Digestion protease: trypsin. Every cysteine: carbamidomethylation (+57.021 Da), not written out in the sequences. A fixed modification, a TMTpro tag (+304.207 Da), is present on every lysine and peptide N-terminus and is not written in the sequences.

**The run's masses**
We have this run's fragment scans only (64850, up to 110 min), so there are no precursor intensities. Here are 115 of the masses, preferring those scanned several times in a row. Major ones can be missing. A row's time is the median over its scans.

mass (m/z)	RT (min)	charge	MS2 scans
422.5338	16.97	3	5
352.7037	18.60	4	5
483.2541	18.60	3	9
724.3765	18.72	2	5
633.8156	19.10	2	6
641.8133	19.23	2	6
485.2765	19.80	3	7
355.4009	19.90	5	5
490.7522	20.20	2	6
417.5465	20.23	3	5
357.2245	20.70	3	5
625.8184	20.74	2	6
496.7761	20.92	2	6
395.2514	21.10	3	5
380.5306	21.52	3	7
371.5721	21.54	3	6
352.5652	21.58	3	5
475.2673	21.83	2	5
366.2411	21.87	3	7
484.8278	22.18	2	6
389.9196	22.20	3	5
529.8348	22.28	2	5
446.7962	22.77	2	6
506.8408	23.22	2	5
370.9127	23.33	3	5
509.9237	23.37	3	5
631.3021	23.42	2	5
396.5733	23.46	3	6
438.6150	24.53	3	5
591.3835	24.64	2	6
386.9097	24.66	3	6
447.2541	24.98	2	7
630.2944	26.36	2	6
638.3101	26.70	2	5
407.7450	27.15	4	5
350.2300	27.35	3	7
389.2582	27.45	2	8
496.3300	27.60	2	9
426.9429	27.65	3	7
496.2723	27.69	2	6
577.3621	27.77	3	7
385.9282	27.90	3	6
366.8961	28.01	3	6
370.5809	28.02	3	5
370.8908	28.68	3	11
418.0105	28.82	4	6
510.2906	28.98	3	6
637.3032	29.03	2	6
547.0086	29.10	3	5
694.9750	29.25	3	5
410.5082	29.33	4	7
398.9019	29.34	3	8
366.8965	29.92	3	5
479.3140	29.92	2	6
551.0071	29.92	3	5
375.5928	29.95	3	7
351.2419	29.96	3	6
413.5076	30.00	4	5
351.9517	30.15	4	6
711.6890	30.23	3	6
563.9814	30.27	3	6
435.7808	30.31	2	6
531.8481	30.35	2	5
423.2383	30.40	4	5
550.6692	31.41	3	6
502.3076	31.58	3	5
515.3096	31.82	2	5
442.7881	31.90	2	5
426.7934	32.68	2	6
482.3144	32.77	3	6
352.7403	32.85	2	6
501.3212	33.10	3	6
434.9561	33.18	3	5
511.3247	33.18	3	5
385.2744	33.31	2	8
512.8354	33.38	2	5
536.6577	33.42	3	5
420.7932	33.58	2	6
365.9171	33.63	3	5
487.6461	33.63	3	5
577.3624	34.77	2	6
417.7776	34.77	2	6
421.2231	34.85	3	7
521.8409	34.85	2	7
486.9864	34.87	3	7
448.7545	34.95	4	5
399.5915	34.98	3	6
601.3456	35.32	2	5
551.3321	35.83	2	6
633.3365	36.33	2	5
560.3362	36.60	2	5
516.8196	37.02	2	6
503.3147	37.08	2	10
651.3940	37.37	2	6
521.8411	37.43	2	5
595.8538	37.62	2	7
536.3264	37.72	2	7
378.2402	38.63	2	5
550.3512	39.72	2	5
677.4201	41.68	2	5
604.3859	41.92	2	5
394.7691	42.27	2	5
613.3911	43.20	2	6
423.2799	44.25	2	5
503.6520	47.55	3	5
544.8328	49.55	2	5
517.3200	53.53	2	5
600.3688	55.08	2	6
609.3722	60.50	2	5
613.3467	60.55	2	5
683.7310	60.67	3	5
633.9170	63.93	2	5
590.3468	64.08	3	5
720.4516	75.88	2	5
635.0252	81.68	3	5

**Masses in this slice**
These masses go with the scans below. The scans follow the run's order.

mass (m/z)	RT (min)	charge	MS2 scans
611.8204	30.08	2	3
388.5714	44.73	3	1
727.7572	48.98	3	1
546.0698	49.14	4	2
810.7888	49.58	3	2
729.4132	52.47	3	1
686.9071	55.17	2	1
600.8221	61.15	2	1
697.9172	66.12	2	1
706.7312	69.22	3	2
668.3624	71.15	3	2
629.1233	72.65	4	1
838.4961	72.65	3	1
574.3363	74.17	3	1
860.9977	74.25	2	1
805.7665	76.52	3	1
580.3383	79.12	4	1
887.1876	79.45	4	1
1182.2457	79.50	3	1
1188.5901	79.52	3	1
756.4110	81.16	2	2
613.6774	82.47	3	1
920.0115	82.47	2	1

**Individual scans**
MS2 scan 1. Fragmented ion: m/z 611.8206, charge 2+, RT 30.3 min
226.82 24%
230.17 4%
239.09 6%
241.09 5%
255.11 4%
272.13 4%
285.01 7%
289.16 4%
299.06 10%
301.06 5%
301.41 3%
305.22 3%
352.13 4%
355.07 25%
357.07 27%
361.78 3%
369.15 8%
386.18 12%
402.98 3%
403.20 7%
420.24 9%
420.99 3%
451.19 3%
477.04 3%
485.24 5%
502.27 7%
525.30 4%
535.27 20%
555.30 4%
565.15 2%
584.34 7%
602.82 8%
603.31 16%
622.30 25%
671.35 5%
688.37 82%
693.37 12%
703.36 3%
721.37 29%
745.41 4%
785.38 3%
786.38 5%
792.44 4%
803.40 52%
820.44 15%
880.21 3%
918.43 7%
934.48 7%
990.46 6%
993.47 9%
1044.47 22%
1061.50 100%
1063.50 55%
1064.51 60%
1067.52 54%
Best match: DDSVVNNR
Reliability: very high, 99%
Other possibilities: none close
Peak annotations: y6 at 688.37; y7 at 803.40; b4 at 721.37; b3 at 622.30; b2 at 535.27; prec-NH3²⁺ at 603.31; b5 at 820.44; y3-NH3 at 386.18; a4 at 693.37; b1 at 420.24; prec-H2O²⁺ at 602.82; y3 at 403.20; b6 at 934.48; y4 at 502.27; y6-NH3 at 671.35; y7-NH3 at 786.38; y4-NH3 at 485.24; a5 at 792.44; y2 at 289.16; y2-NH3 at 272.13; y7-H2O at 785.38; whole tag at 305.22; b4-H2O at 703.36

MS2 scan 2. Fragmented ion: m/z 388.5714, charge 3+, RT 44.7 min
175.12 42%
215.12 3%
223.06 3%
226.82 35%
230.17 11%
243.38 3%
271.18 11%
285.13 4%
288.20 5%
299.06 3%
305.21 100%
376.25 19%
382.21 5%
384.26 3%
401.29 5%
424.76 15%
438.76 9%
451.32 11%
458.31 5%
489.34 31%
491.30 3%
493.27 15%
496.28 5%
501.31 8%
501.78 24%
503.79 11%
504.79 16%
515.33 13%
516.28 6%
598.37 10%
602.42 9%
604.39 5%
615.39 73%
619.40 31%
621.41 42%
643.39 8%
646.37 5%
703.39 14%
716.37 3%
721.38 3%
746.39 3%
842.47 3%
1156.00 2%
Best match: RGMGGLIR
Reliability: very high, 99%
Other possibilities: none close
Peak annotations: whole tag at 305.21; y1 at 175.12; y7 at 703.39; y5 at 515.33; y2-NH3 at 271.18; b6²⁺ at 438.76; b2-NH3 at 501.31; y2 at 288.20; y6 at 646.37; b5²⁺ at 382.21; y3 at 401.29; y4 at 458.31; b5-NH3 at 746.39; y3-NH3 at 384.26

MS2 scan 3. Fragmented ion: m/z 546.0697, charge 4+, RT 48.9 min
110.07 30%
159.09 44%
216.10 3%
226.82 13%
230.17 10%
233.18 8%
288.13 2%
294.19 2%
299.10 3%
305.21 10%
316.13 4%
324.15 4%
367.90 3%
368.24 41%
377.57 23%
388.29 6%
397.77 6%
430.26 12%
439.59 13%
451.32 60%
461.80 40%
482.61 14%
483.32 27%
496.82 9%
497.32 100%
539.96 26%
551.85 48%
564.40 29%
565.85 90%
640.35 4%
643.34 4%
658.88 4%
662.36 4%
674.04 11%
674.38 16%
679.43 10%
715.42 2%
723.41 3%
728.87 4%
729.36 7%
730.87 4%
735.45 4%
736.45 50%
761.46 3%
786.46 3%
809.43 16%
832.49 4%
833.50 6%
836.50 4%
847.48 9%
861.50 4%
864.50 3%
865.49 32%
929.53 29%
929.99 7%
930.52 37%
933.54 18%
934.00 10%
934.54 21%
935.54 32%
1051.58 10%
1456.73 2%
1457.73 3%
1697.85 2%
Best match: KGQAHWEGDIK
Reliability: very high, 99%
Other possibilities: none close
Peak annotations: b4²⁺ at 497.32; b5²⁺ at 565.85; y1 at 451.32; y4 at 736.45; immonium W at 159.09; b3²⁺ at 461.80; y5 at 865.49; immonium H at 110.07; y2 at 564.40; b9³⁺ at 539.96; b5³⁺ at 377.57; b9²⁺ at 809.43; b7³⁺ at 482.61; b6³⁺ at 439.59; y6 at 1051.58; whole tag at 305.21; y3 at 679.43; y5-H2O at 847.48; b2²⁺ at 397.77; b6²⁺ at 658.88; internal WE at 316.13; internal HW at 324.15; b7²⁺ at 723.41; internal WE-CO at 288.13

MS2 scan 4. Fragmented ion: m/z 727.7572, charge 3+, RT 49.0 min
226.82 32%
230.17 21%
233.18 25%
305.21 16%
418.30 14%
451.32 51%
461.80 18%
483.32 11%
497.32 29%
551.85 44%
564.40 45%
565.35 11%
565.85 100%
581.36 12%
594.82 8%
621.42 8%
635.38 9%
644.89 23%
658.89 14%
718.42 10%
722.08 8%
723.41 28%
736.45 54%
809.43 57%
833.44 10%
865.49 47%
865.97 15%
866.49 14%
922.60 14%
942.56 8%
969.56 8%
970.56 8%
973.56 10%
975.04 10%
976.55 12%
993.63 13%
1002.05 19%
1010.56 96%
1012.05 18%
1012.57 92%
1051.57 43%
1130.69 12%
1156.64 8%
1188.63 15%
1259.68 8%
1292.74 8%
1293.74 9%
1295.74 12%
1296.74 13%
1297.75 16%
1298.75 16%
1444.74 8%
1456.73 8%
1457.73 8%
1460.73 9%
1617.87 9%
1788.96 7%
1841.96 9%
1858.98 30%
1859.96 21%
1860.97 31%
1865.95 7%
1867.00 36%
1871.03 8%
The same neutral mass as scan 3, in a different charge state and at about the same time. The peaks in common include scan 3's b6²⁺, b7²⁺, b9²⁺, y1, y2, y4, y5 and y6.
Best match: KGQAHWEGDIK
Reliability: very high, 99%
Other possibilities: none close
Peak annotations: b5²⁺ at 565.85; b9²⁺ at 809.43; y4 at 736.45; y1 at 451.32; y5 at 865.49; y2 at 564.40; y6 at 1051.57; b4²⁺ at 497.32; b7²⁺ at 723.41; b3²⁺ at 461.80; whole tag at 305.21; b10²⁺ at 865.97; y7 at 1188.63; b3 at 922.60; b6²⁺ at 658.89; b4 at 993.63; b5 at 1130.69; b9 at 1617.87; y7²⁺ at 594.82; prec-NH3³⁺ at 722.08; y8 at 1259.68; y10 at 1444.74

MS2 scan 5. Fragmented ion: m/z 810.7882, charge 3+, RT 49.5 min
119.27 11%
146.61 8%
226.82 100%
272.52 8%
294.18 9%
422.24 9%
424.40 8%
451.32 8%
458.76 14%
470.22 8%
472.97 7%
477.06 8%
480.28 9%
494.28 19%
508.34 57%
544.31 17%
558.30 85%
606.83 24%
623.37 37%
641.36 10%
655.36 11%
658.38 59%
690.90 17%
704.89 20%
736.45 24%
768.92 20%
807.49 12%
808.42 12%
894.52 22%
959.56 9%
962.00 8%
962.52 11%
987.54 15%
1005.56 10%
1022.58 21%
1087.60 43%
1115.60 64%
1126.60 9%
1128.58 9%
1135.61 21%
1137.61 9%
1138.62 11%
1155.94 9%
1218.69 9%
Best match: RFNHGAQPPVQSALDGK
Reliability: very high, 99%
Other possibilities: none close
Peak annotations: b7²⁺ at 558.30; b7 at 1115.60; y10²⁺ at 658.38; y2 at 508.34; y3 at 623.37; b8²⁺ at 606.83; y4 at 736.45; y6 at 894.52; y7 at 1022.58; b11²⁺ at 768.92; b10²⁺ at 704.89; b6²⁺ at 494.28; b6 at 987.54; b5²⁺ at 458.76; y5 at 807.49; b9²⁺ at 655.36; y7-NH3 at 1005.56; internal QPPV at 422.24; internal PPV at 294.18; y9 at 1218.69; y1 at 451.32

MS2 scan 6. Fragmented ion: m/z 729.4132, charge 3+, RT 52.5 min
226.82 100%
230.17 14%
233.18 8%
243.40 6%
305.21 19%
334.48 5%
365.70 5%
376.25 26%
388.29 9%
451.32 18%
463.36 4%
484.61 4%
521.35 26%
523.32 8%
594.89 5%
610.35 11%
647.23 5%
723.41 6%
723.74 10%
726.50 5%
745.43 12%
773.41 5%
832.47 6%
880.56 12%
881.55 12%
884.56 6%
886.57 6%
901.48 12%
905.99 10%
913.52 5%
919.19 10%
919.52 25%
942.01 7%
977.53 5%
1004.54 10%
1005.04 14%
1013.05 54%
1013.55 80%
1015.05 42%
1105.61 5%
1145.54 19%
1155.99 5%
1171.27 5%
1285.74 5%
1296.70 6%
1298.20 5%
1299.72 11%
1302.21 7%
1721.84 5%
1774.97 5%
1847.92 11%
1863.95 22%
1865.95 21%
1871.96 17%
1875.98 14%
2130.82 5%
Best match: AFSYQEDGTKK
Reliability: very high, 99%
Other possibilities: none close
Peak annotations: b1 at 376.25; y4²⁺ at 521.35; b7 at 1145.54; whole tag at 305.21; y1 at 451.32; b5 at 901.48; b3 at 610.35; y10²⁺ at 905.99; prec-NH3³⁺ at 723.74; b2 at 523.32; prec-H2O³⁺ at 723.41; b4 at 773.41

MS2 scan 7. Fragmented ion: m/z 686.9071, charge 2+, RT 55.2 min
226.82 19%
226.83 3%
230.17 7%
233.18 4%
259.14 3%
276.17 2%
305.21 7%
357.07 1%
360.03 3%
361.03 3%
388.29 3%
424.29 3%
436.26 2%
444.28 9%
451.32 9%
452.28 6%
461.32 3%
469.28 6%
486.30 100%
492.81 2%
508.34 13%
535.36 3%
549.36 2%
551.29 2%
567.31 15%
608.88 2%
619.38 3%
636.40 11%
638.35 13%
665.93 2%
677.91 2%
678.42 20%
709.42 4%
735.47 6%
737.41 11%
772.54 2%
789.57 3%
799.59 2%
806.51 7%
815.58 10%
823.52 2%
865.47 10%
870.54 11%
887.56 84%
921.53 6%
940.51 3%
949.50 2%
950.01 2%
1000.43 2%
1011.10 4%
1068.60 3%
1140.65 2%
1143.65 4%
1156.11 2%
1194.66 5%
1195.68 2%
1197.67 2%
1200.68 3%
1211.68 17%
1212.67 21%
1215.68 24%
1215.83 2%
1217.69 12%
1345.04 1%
Best match: FDAVQGK
Reliability: very high, 99%
Other possibilities: none close
Peak annotations: b2 at 567.31; y2 at 508.34; b3 at 638.35; b4 at 737.41; y3 at 636.40; b5 at 865.47; y1 at 451.32; whole tag at 305.21; y5 at 806.51; b1 at 452.28; y6 at 921.53; y4 at 735.47; a4 at 709.42; a1 at 424.29; y3-NH3 at 619.38

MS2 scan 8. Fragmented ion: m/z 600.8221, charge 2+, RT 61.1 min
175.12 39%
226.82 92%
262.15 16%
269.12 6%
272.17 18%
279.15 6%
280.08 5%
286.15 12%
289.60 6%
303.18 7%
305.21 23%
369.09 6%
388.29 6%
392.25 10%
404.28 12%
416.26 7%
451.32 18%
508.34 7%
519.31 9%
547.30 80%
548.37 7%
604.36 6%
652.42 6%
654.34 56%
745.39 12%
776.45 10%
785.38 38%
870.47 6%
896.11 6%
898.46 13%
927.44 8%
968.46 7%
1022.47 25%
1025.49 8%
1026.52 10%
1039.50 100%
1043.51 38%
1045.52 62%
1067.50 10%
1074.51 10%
Best match: SFDMLQR
Reliability: very high, 98%
Other possibilities: none close
Peak annotations: y4 at 547.30; b3 at 654.34; y1 at 175.12; b4 at 785.38; whole tag at 305.21; b5 at 898.46; y2-NH3 at 286.15; b1 at 392.25; b6 at 1026.52; y2 at 303.18; y3 at 416.26; a5 at 870.47

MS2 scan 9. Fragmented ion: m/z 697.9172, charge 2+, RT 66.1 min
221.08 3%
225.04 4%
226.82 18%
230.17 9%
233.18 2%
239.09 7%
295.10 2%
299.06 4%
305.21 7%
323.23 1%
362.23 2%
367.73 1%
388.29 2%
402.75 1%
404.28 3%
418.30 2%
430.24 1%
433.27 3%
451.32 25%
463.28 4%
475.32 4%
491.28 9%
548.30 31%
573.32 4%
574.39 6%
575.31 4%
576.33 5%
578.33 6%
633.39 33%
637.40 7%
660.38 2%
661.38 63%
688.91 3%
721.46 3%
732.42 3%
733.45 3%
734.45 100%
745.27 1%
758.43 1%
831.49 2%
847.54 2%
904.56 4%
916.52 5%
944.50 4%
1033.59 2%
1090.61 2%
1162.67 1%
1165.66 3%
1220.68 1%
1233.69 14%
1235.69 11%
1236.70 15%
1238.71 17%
Best match: GEGIPWK
Reliability: very high, 99%
Other possibilities: none close
Peak annotations: y3 at 734.45; b4 at 661.38; a4 at 633.39; b3 at 548.30; y1 at 451.32; b2 at 491.28; y2 at 637.40; whole tag at 305.21; a2 at 463.28; y5 at 904.56; prec-H2O²⁺ at 688.91; b1 at 362.23; y6 at 1033.59; y4 at 847.54; b5 at 758.43

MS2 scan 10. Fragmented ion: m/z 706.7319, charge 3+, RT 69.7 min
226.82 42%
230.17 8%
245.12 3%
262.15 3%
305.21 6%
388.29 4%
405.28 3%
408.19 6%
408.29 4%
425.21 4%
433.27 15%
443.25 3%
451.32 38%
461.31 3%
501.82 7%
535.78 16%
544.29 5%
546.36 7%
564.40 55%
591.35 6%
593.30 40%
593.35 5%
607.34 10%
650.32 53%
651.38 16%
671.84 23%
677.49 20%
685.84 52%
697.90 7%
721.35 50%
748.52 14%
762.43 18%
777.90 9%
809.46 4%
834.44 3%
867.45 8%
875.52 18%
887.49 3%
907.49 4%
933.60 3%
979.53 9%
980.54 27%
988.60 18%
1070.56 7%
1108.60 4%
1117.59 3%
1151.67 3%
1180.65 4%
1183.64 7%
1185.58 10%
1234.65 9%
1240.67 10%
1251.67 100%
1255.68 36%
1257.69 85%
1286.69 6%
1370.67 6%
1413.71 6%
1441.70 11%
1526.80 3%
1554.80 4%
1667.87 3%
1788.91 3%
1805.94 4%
Best match: RFFAEDDNAAILK
Reliability: very high, 99%
Other possibilities: none close
Peak annotations: y2 at 564.40; b8²⁺ at 650.32; b9²⁺ at 685.84; b10²⁺ at 721.35; b7²⁺ at 593.30; y1 at 451.32; y3 at 677.49; b6²⁺ at 535.78; y4 at 748.52; b10 at 1441.70; b7 at 1185.58; b11²⁺ at 777.90; b6 at 1070.56; a10 at 1413.71; b2-NH3 at 591.35; whole tag at 305.21; b9 at 1370.67; b4-NH3 at 809.46; b11 at 1554.80; y6 at 933.60; a11 at 1526.80; b12 at 1667.87; b12²⁺ at 834.44
Likely interfering peptide: QLSELIYSR/2 at m/z 706.91, with y2 at 262.15; y3 at 425.21; b2 at 546.36; y5 at 651.38; b4 at 762.43; y7 at 867.45; b5 at 875.52; y8 at 980.54; b6 at 988.60; b7 at 1151.67

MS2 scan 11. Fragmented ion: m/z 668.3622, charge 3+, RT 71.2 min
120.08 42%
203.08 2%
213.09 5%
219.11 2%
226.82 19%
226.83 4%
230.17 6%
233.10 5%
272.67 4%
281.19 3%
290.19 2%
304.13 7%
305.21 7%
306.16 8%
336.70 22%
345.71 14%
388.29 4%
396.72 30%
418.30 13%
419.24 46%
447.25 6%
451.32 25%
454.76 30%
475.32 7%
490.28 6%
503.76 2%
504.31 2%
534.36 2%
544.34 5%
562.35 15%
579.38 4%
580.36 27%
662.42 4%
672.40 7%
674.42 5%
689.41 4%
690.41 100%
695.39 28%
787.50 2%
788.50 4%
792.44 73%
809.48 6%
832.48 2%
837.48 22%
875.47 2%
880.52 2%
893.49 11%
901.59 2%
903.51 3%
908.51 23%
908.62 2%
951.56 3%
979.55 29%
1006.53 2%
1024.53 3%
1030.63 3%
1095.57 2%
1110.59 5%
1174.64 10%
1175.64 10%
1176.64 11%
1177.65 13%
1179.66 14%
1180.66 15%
Best match: LGSQFAAMTPDEK
Reliability: very high, 99%
Other possibilities: none close
Peak annotations: b4 at 690.41; y4 at 792.44; immonium F at 120.08; y4²⁺ at 396.72; b7 at 979.55; y3 at 695.39; y2 at 580.36; y1 at 451.32; b6 at 908.51; b5 at 837.48; b3 at 562.35; b1 at 418.30; y5 at 893.49; whole tag at 305.21; b4-H2O at 672.40; b2 at 475.32; internal AMT at 304.13; y5²⁺ at 447.25; a5 at 809.48; b3-H2O at 544.34; internal MT at 233.10; b8 at 1110.59; internal PD at 213.09; a4 at 662.42; y6 at 1024.53; a7 at 951.56; internal FA at 219.11; y6-H2O²⁺ at 503.76; internal AM at 203.08; y7 at 1095.57; a6 at 880.52; a3 at 534.36; y5-H2O at 875.47; y6-H2O at 1006.53

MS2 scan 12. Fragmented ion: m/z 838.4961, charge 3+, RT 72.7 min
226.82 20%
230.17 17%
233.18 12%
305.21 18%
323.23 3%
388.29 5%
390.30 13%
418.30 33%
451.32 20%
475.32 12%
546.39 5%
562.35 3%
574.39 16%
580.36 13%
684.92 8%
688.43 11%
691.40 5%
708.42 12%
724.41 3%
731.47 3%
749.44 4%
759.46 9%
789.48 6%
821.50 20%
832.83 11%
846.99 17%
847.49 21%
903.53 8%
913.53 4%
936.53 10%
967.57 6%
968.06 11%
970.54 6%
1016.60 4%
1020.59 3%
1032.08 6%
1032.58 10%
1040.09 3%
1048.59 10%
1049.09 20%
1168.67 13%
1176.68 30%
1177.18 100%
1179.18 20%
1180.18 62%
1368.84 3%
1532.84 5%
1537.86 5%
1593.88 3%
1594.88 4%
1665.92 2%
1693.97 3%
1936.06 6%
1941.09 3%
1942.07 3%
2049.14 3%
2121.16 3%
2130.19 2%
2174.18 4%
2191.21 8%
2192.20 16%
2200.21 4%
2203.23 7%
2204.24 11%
Best match: IGVNAGSLEKDLQEK
Reliability: very high, 99%
Other possibilities: none close
Peak annotations: b1 at 418.30; b11²⁺ isotope at 847.49; y14²⁺ isotope at 1049.09; y1 at 451.32; y4 at 821.50; whole tag at 305.21; b11²⁺ at 846.99; b3 at 574.39; y2 at 580.36; a1 at 390.30; y3 at 708.42; b2 at 475.32; b4 at 688.43; b13²⁺ isotope at 968.06; prec-NH3³⁺ at 832.83; y14²⁺ at 1048.59; y5 at 936.53; b14²⁺ isotope at 1032.58; b5 at 759.46; y6²⁺ at 684.92; b7 at 903.53; y12²⁺ at 970.54; b14²⁺ at 1032.08; b13²⁺ at 967.57; b10²⁺ at 789.48; a3 at 546.39; y3-NH3 at 691.40; y11²⁺ at 913.53; y7²⁺ at 749.44; b8 at 1016.60; y2-H2O at 562.35; a5 at 731.47; y6 at 1368.84; y14-NH3²⁺ at 1040.09

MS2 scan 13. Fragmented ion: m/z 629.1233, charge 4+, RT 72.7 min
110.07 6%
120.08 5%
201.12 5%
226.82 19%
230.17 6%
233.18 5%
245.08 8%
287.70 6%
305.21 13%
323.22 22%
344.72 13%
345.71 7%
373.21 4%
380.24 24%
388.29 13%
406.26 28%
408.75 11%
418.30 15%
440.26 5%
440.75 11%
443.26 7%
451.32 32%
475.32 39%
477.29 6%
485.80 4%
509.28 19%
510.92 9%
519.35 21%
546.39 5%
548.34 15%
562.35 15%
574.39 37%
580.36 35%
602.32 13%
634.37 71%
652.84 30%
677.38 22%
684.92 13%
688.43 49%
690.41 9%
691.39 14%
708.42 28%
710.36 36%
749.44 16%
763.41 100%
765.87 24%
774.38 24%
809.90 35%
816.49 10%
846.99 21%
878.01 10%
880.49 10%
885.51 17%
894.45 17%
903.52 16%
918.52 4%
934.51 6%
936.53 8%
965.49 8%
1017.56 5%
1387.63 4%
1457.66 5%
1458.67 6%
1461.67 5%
Same neutral mass as scan 12, at another charge and at about the same time. The peaks in common include scan 12's b7, b11²⁺, y1, y2, y3, y5, y6²⁺ and y7²⁺.
Best match: IGVNAGSLEKDLQEK
Reliability: very high, 99%
Other possibilities: none close
Peak annotations: b4 at 688.43; b2 at 475.32; b3 at 574.39; y2 at 580.36; y1 at 451.32; y3 at 708.42; internal EKD at 677.38; b11²⁺ at 846.99; b7-H2O at 885.51; b7 at 903.52; y7²⁺ at 749.44; y2-H2O at 562.35; b1 at 418.30; y3-NH3 at 691.39; whole tag at 305.21; y6²⁺ at 684.92; b6 at 816.49; y10²⁺ at 878.01; y3-H2O at 690.41; y5 at 936.53; y3-H2O²⁺ at 345.71; a3 at 546.39; y5-H2O at 918.52

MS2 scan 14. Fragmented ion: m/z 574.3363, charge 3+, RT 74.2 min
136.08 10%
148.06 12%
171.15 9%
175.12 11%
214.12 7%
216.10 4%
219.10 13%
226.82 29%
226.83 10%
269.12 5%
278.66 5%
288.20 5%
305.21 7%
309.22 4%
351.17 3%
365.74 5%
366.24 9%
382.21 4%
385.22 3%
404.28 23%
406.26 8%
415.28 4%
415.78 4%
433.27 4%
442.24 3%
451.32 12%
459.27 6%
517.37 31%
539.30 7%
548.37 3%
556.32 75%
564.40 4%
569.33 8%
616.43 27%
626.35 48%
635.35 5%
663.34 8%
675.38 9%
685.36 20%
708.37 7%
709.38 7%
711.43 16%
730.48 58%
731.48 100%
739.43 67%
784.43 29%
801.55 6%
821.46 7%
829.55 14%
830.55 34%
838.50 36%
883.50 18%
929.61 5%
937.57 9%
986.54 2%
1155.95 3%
Best match: TYGLVVVEPGNLR
Reliability: very high, 99%
Other possibilities: none close
Peak annotations: y5 at 556.32; b4 at 739.43; b3 at 626.35; b5 at 838.50; y7 at 784.43; y6 at 685.36; y8 at 883.50; a4 at 711.43; y1 at 175.12; immonium Y at 136.08; b6 at 937.57; b2 at 569.33; b1 at 406.26; whole tag at 305.21; y5-NH3 at 539.30; y4 at 459.27; y2 at 288.20; y5²⁺ at 278.66; internal PGN at 269.12; internal PGNL at 382.21; y3-NH3 at 385.22; y4-NH3 at 442.24

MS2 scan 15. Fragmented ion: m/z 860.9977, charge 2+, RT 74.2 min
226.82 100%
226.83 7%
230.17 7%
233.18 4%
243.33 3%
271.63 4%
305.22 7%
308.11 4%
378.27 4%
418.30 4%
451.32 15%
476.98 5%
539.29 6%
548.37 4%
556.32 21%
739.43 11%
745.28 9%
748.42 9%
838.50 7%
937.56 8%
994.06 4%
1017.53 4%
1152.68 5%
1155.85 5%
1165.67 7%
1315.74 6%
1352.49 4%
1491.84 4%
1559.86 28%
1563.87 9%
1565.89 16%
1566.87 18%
Same neutral mass as scan 14, at another charge and at about the same time. Recurring here: that scan's b4, b5, b6 and y5.
Best match: TYGLVVVEPGNLR
Reliability: very high, 99%
Other possibilities: none close
Peak annotations: y5 at 556.32; b4 at 739.43; b6 at 937.56; b8 at 1165.67; b5 at 838.50; whole tag at 305.22; y5-NH3 at 539.29; y12 at 1315.74; a1 at 378.27

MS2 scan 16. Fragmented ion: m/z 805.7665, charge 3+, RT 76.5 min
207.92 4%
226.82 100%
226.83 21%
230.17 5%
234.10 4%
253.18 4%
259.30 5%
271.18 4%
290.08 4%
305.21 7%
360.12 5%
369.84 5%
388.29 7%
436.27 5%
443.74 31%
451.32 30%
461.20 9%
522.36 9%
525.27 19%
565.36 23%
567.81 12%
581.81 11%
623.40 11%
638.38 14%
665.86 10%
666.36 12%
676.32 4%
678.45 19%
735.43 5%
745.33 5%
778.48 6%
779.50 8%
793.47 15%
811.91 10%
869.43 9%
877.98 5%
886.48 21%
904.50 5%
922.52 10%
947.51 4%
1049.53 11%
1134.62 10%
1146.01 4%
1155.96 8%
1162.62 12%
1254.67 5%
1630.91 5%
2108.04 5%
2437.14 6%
Best match: RYFDYIPAYEN[+0.9840]LNK
Reliability: very high, 99%
Other possibilities: none close
Peak annotations: b4²⁺ at 443.74; y1 at 451.32; y2 at 565.36; b4 at 886.48; y3 at 678.45; b5²⁺ at 525.27; y4 at 793.47; b6 at 1162.62; b8²⁺ isotope at 666.36; b6²⁺ at 581.81; b5 at 1049.53; b8²⁺ at 665.86; y5 at 922.52; b10²⁺ at 811.91; a6 at 1134.62; b11²⁺ at 869.43; internal PAYE at 461.20; whole tag at 305.21; y5-H2O at 904.50

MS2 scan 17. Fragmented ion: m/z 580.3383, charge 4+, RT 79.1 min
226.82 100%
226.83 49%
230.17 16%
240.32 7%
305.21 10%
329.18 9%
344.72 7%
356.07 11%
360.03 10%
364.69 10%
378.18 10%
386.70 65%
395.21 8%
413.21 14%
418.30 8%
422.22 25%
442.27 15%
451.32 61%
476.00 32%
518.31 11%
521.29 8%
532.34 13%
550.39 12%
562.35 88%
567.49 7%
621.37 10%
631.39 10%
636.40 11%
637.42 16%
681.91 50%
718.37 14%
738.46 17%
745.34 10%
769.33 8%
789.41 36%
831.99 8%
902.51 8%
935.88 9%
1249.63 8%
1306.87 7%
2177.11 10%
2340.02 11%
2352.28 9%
Best match: HTNDAITLLKDELAR
Reliability: very high, 99%
Other possibilities: none close
Peak annotations: b4²⁺ at 386.70; y9²⁺ at 681.91; b5²⁺ at 422.22; y10²⁺ at 738.46; b1 at 442.27; b5-H2O²⁺ at 413.21; y6²⁺ at 518.31; y8²⁺ at 631.39; b4-NH3²⁺ at 378.18; whole tag at 305.21; b3²⁺ at 329.18

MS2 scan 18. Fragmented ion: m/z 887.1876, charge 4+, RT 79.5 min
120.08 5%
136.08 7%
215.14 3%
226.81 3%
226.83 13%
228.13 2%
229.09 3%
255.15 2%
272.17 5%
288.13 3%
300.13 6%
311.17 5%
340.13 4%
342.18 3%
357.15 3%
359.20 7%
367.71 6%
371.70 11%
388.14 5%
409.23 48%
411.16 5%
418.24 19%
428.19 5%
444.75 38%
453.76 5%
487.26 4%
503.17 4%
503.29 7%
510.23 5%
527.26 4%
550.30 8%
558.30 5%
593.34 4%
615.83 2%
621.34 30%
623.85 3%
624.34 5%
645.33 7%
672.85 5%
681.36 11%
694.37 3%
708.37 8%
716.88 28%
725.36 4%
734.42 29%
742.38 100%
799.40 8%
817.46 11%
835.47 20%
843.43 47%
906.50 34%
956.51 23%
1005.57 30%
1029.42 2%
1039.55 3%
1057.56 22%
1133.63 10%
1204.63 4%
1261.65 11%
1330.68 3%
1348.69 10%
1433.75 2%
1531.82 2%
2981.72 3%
Best match: MNALTAVQNNAVDSGQDYSGFTLTPSAQSPR selected as M+1
Reliability: very high, 99%
Other possibilities: none close
Peak annotations: y7 at 742.38; y8 at 843.43; b6 at 906.50; b7 at 1005.57; b3 at 621.34; b4 at 734.42; y9 at 956.51; y10 at 1057.56; b5 at 835.47; y7²⁺ at 371.70; y12 at 1261.65; b5-H2O at 817.46; y13 at 1348.69; b8 at 1133.63; b2 at 550.30; immonium Y at 136.08; y3 at 359.20; y6 at 645.33; internal NNA at 300.13; y5 at 558.30; y2 at 272.17; internal QNNA at 428.19; internal DSGQ at 388.14; immonium F at 120.08; y7-NH3 at 725.36; y11 at 1204.63; y4 at 487.26; a3 at 593.34; internal LT at 215.14; internal QNN at 357.15; y10-H2O at 1039.55; y13-H2O at 1330.68; internal NN at 229.09; y3-NH3 at 342.18; y2-NH3 at 255.15; internal VQ at 228.13; b12 at 1531.82

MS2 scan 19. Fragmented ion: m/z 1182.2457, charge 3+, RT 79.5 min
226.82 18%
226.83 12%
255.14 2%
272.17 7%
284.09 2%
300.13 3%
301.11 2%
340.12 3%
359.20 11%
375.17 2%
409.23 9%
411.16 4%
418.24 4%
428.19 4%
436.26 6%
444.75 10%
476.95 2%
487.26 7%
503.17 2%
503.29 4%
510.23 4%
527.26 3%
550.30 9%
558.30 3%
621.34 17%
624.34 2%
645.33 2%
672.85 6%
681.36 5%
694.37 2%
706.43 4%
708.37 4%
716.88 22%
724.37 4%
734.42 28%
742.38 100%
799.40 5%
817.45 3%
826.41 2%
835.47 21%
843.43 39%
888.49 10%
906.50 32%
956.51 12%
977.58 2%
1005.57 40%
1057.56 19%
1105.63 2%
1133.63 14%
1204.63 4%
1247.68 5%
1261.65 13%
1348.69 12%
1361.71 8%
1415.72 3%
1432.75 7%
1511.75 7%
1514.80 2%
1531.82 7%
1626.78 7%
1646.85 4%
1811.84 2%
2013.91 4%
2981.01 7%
Best match: MNALTAVQNNAVDSGQDYSGFTLTPSAQSPR
Reliability: very high, 99%
Other possibilities: none close
Peak annotations: y7 at 742.38; b7 at 1005.57; y8 at 843.43; b6 at 906.50; b4 at 734.42; b5 at 835.47; y10 at 1057.56; b3 at 621.34; b8 at 1133.63; y12 at 1261.65; y9 at 956.51; y13 at 1348.69; y3 at 359.20; b6-H2O at 888.49; b2 at 550.30; b10 at 1361.71; y2 at 272.17; b11 at 1432.75; b12 at 1531.82; y15 at 1626.78; y14 at 1511.75; y4 at 487.26; b1 at 436.26; b9 at 1247.68; y11 at 1204.63; y19 at 2013.91; y7-H2O at 724.37; b13 at 1646.85; internal QNNA at 428.19; a4 at 706.43; internal NNA at 300.13; y5 at 558.30; b11-NH3 at 1415.72; b5-H2O at 817.45; y17 at 1811.84; a7 at 977.58; y8-NH3 at 826.41; y6 at 645.33; b12-NH3 at 1514.80; internal GQD at 301.11; a8 at 1105.63; y2-NH3 at 255.14

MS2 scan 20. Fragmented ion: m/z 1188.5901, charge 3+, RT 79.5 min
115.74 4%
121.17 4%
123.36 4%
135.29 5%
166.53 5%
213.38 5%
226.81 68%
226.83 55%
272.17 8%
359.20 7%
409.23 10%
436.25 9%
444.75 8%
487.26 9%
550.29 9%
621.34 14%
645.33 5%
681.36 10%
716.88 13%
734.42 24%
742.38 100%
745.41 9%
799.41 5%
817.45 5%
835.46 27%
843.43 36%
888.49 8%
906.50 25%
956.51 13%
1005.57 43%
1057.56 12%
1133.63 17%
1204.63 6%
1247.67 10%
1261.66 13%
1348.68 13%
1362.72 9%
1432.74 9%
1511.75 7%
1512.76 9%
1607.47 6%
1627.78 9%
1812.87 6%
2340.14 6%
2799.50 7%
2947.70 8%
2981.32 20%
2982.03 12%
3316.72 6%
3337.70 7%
Best match: MNALTAVQNNAVDSGQDYSGFTLTP[+15.9949]SAQSPR selected as M+3
Reliability: high, 90%
Other possibilities: none close
Peak annotations: b7 at 1005.57; b5 at 835.46; b6 at 906.50; b4 at 734.42; b8 at 1133.63; b3 at 621.34; b9 at 1247.67; b11 at 1432.74; b1 at 436.25; b2 at 550.29; y4 at 487.26; y2 at 272.17; b6-H2O at 888.49; y3 at 359.20; y6 at 645.33; b5-H2O at 817.45

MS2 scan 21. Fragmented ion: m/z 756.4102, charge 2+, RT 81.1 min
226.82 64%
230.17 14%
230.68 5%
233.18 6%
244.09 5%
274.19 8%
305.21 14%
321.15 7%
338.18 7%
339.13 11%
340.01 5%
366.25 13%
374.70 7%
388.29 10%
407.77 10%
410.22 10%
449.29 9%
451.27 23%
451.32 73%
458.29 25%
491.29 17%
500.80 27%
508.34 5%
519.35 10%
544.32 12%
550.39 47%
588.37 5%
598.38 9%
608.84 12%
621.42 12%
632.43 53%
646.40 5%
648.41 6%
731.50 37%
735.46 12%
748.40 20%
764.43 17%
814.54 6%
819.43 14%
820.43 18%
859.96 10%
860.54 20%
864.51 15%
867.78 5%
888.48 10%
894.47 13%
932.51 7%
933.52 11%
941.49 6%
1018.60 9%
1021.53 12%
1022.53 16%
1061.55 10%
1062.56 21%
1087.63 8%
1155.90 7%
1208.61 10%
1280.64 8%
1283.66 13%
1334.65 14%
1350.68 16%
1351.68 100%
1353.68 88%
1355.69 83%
Best match: WQEALELYR
Reliability: high, 90%
Other possibilities: none close
Peak annotations: y3 at 451.27; b3 at 748.40; b1 at 491.29; y6 at 764.43; whole tag at 305.21; b4 at 819.43; y8 at 1021.53; b6 at 1061.55; y2 at 338.18; b5 at 932.51; y2-NH3 at 321.15

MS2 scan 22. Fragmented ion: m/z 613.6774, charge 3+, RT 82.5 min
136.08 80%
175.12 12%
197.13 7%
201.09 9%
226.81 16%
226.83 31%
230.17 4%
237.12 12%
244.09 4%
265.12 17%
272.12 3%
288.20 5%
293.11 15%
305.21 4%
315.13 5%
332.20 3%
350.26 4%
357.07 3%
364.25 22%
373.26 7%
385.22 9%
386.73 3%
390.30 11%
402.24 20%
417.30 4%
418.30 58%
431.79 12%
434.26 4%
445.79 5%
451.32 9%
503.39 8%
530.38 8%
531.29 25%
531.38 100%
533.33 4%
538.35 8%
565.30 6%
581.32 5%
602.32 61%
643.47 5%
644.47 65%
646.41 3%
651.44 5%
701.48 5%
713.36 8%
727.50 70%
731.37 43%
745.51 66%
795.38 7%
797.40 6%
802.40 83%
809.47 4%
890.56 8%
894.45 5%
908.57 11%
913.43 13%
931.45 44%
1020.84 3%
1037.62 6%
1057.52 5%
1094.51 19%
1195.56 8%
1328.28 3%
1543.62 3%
Best match: LILTYEAEAENIR
Reliability: very high, 99%
Other possibilities: none close
Peak annotations: b2 at 531.38; y7 at 802.40; immonium Y at 136.08; b4-H2O at 727.50; b4 at 745.51; b3 at 644.47; y5 at 602.32; b1 at 418.30; y8 at 931.45; y6 at 731.37; y4 at 531.29; y3 at 402.24; y9 at 1094.51; internal TY at 265.12; internal YE at 293.11; y8-H2O at 913.43; y1 at 175.12; internal TY-CO at 237.12; a1 at 390.30; b5 at 908.57; y3-NH3 at 385.22; internal EA at 201.09; y6-H2O at 713.36; y10 at 1195.56; a2 at 503.39; b5-H2O at 890.56; b6 at 1037.62; internal AEN at 315.13; y2 at 288.20; whole tag at 305.21; internal EN at 244.09; internal AEA at 272.12

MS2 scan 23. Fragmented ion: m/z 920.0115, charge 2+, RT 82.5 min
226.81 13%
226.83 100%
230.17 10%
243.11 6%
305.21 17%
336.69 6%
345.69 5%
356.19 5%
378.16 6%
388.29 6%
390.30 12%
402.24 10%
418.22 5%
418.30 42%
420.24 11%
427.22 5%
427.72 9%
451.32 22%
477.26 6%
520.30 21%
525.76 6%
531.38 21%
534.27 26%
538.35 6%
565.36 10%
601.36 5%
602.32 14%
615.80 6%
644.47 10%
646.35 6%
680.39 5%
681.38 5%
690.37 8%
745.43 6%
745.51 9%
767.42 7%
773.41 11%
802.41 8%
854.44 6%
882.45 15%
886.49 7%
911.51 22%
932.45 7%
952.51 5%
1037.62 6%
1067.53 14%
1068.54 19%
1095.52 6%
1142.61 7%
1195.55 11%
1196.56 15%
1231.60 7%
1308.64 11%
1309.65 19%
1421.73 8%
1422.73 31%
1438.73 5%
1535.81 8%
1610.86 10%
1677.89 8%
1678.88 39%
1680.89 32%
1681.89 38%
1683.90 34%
Same neutral mass as scan 22, at another charge and at about the same time. The peaks in common include that scan's b2, b3, b4, b6, y3, y5, y7 and y10.
Best match: LILTYEAEAENIR
Reliability: very high, 99%
Other possibilities: none close
Peak annotations: b1 at 418.30; prec-NH3²⁺ at 911.51; b2 at 531.38; whole tag at 305.21; y10 isotope at 1196.56; y5 at 602.32; a1 at 390.30; y10 at 1195.55; y11 at 1308.64; b3 at 644.47; y3 at 402.24; b4 at 745.51; y12 at 1421.73; y7 at 802.41; b6 at 1037.62

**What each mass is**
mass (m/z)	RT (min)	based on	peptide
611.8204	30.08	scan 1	DDSVVNNR
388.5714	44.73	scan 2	RGMGGLIR
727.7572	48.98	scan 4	KGQAHWEGDIK
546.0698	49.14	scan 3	KGQAHWEGDIK
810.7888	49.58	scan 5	RFNHGAQPPVQSALDGK
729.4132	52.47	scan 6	AFSYQEDGTKK
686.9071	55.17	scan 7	FDAVQGK
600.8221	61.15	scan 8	SFDMLQR
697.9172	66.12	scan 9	GEGIPWK
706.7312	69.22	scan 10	RFFAEDDNAAILK
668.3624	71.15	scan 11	LGSQFAAMTPDEK
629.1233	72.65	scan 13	IGVNAGSLEKDLQEK
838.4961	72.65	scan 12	IGVNAGSLEKDLQEK
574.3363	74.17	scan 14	TYGLVVVEPGNLR
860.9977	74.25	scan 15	TYGLVVVEPGNLR
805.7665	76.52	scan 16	RYFDYIPAYEN[+0.9840]LNK
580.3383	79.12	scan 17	HTNDAITLLKDELAR
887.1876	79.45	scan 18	MNALTAVQNNAVDSGQDYSGFTLTPSAQSPR selected as M+1
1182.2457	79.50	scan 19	MNALTAVQNNAVDSGQDYSGFTLTPSAQSPR
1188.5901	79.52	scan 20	MNALTAVQNNAVDSGQDYSGFTLTP[+15.9949]SAQSPR selected as M+3
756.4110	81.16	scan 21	WQEALELYR
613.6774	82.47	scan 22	LILTYEAEAENIR
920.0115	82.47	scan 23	LILTYEAEAENIR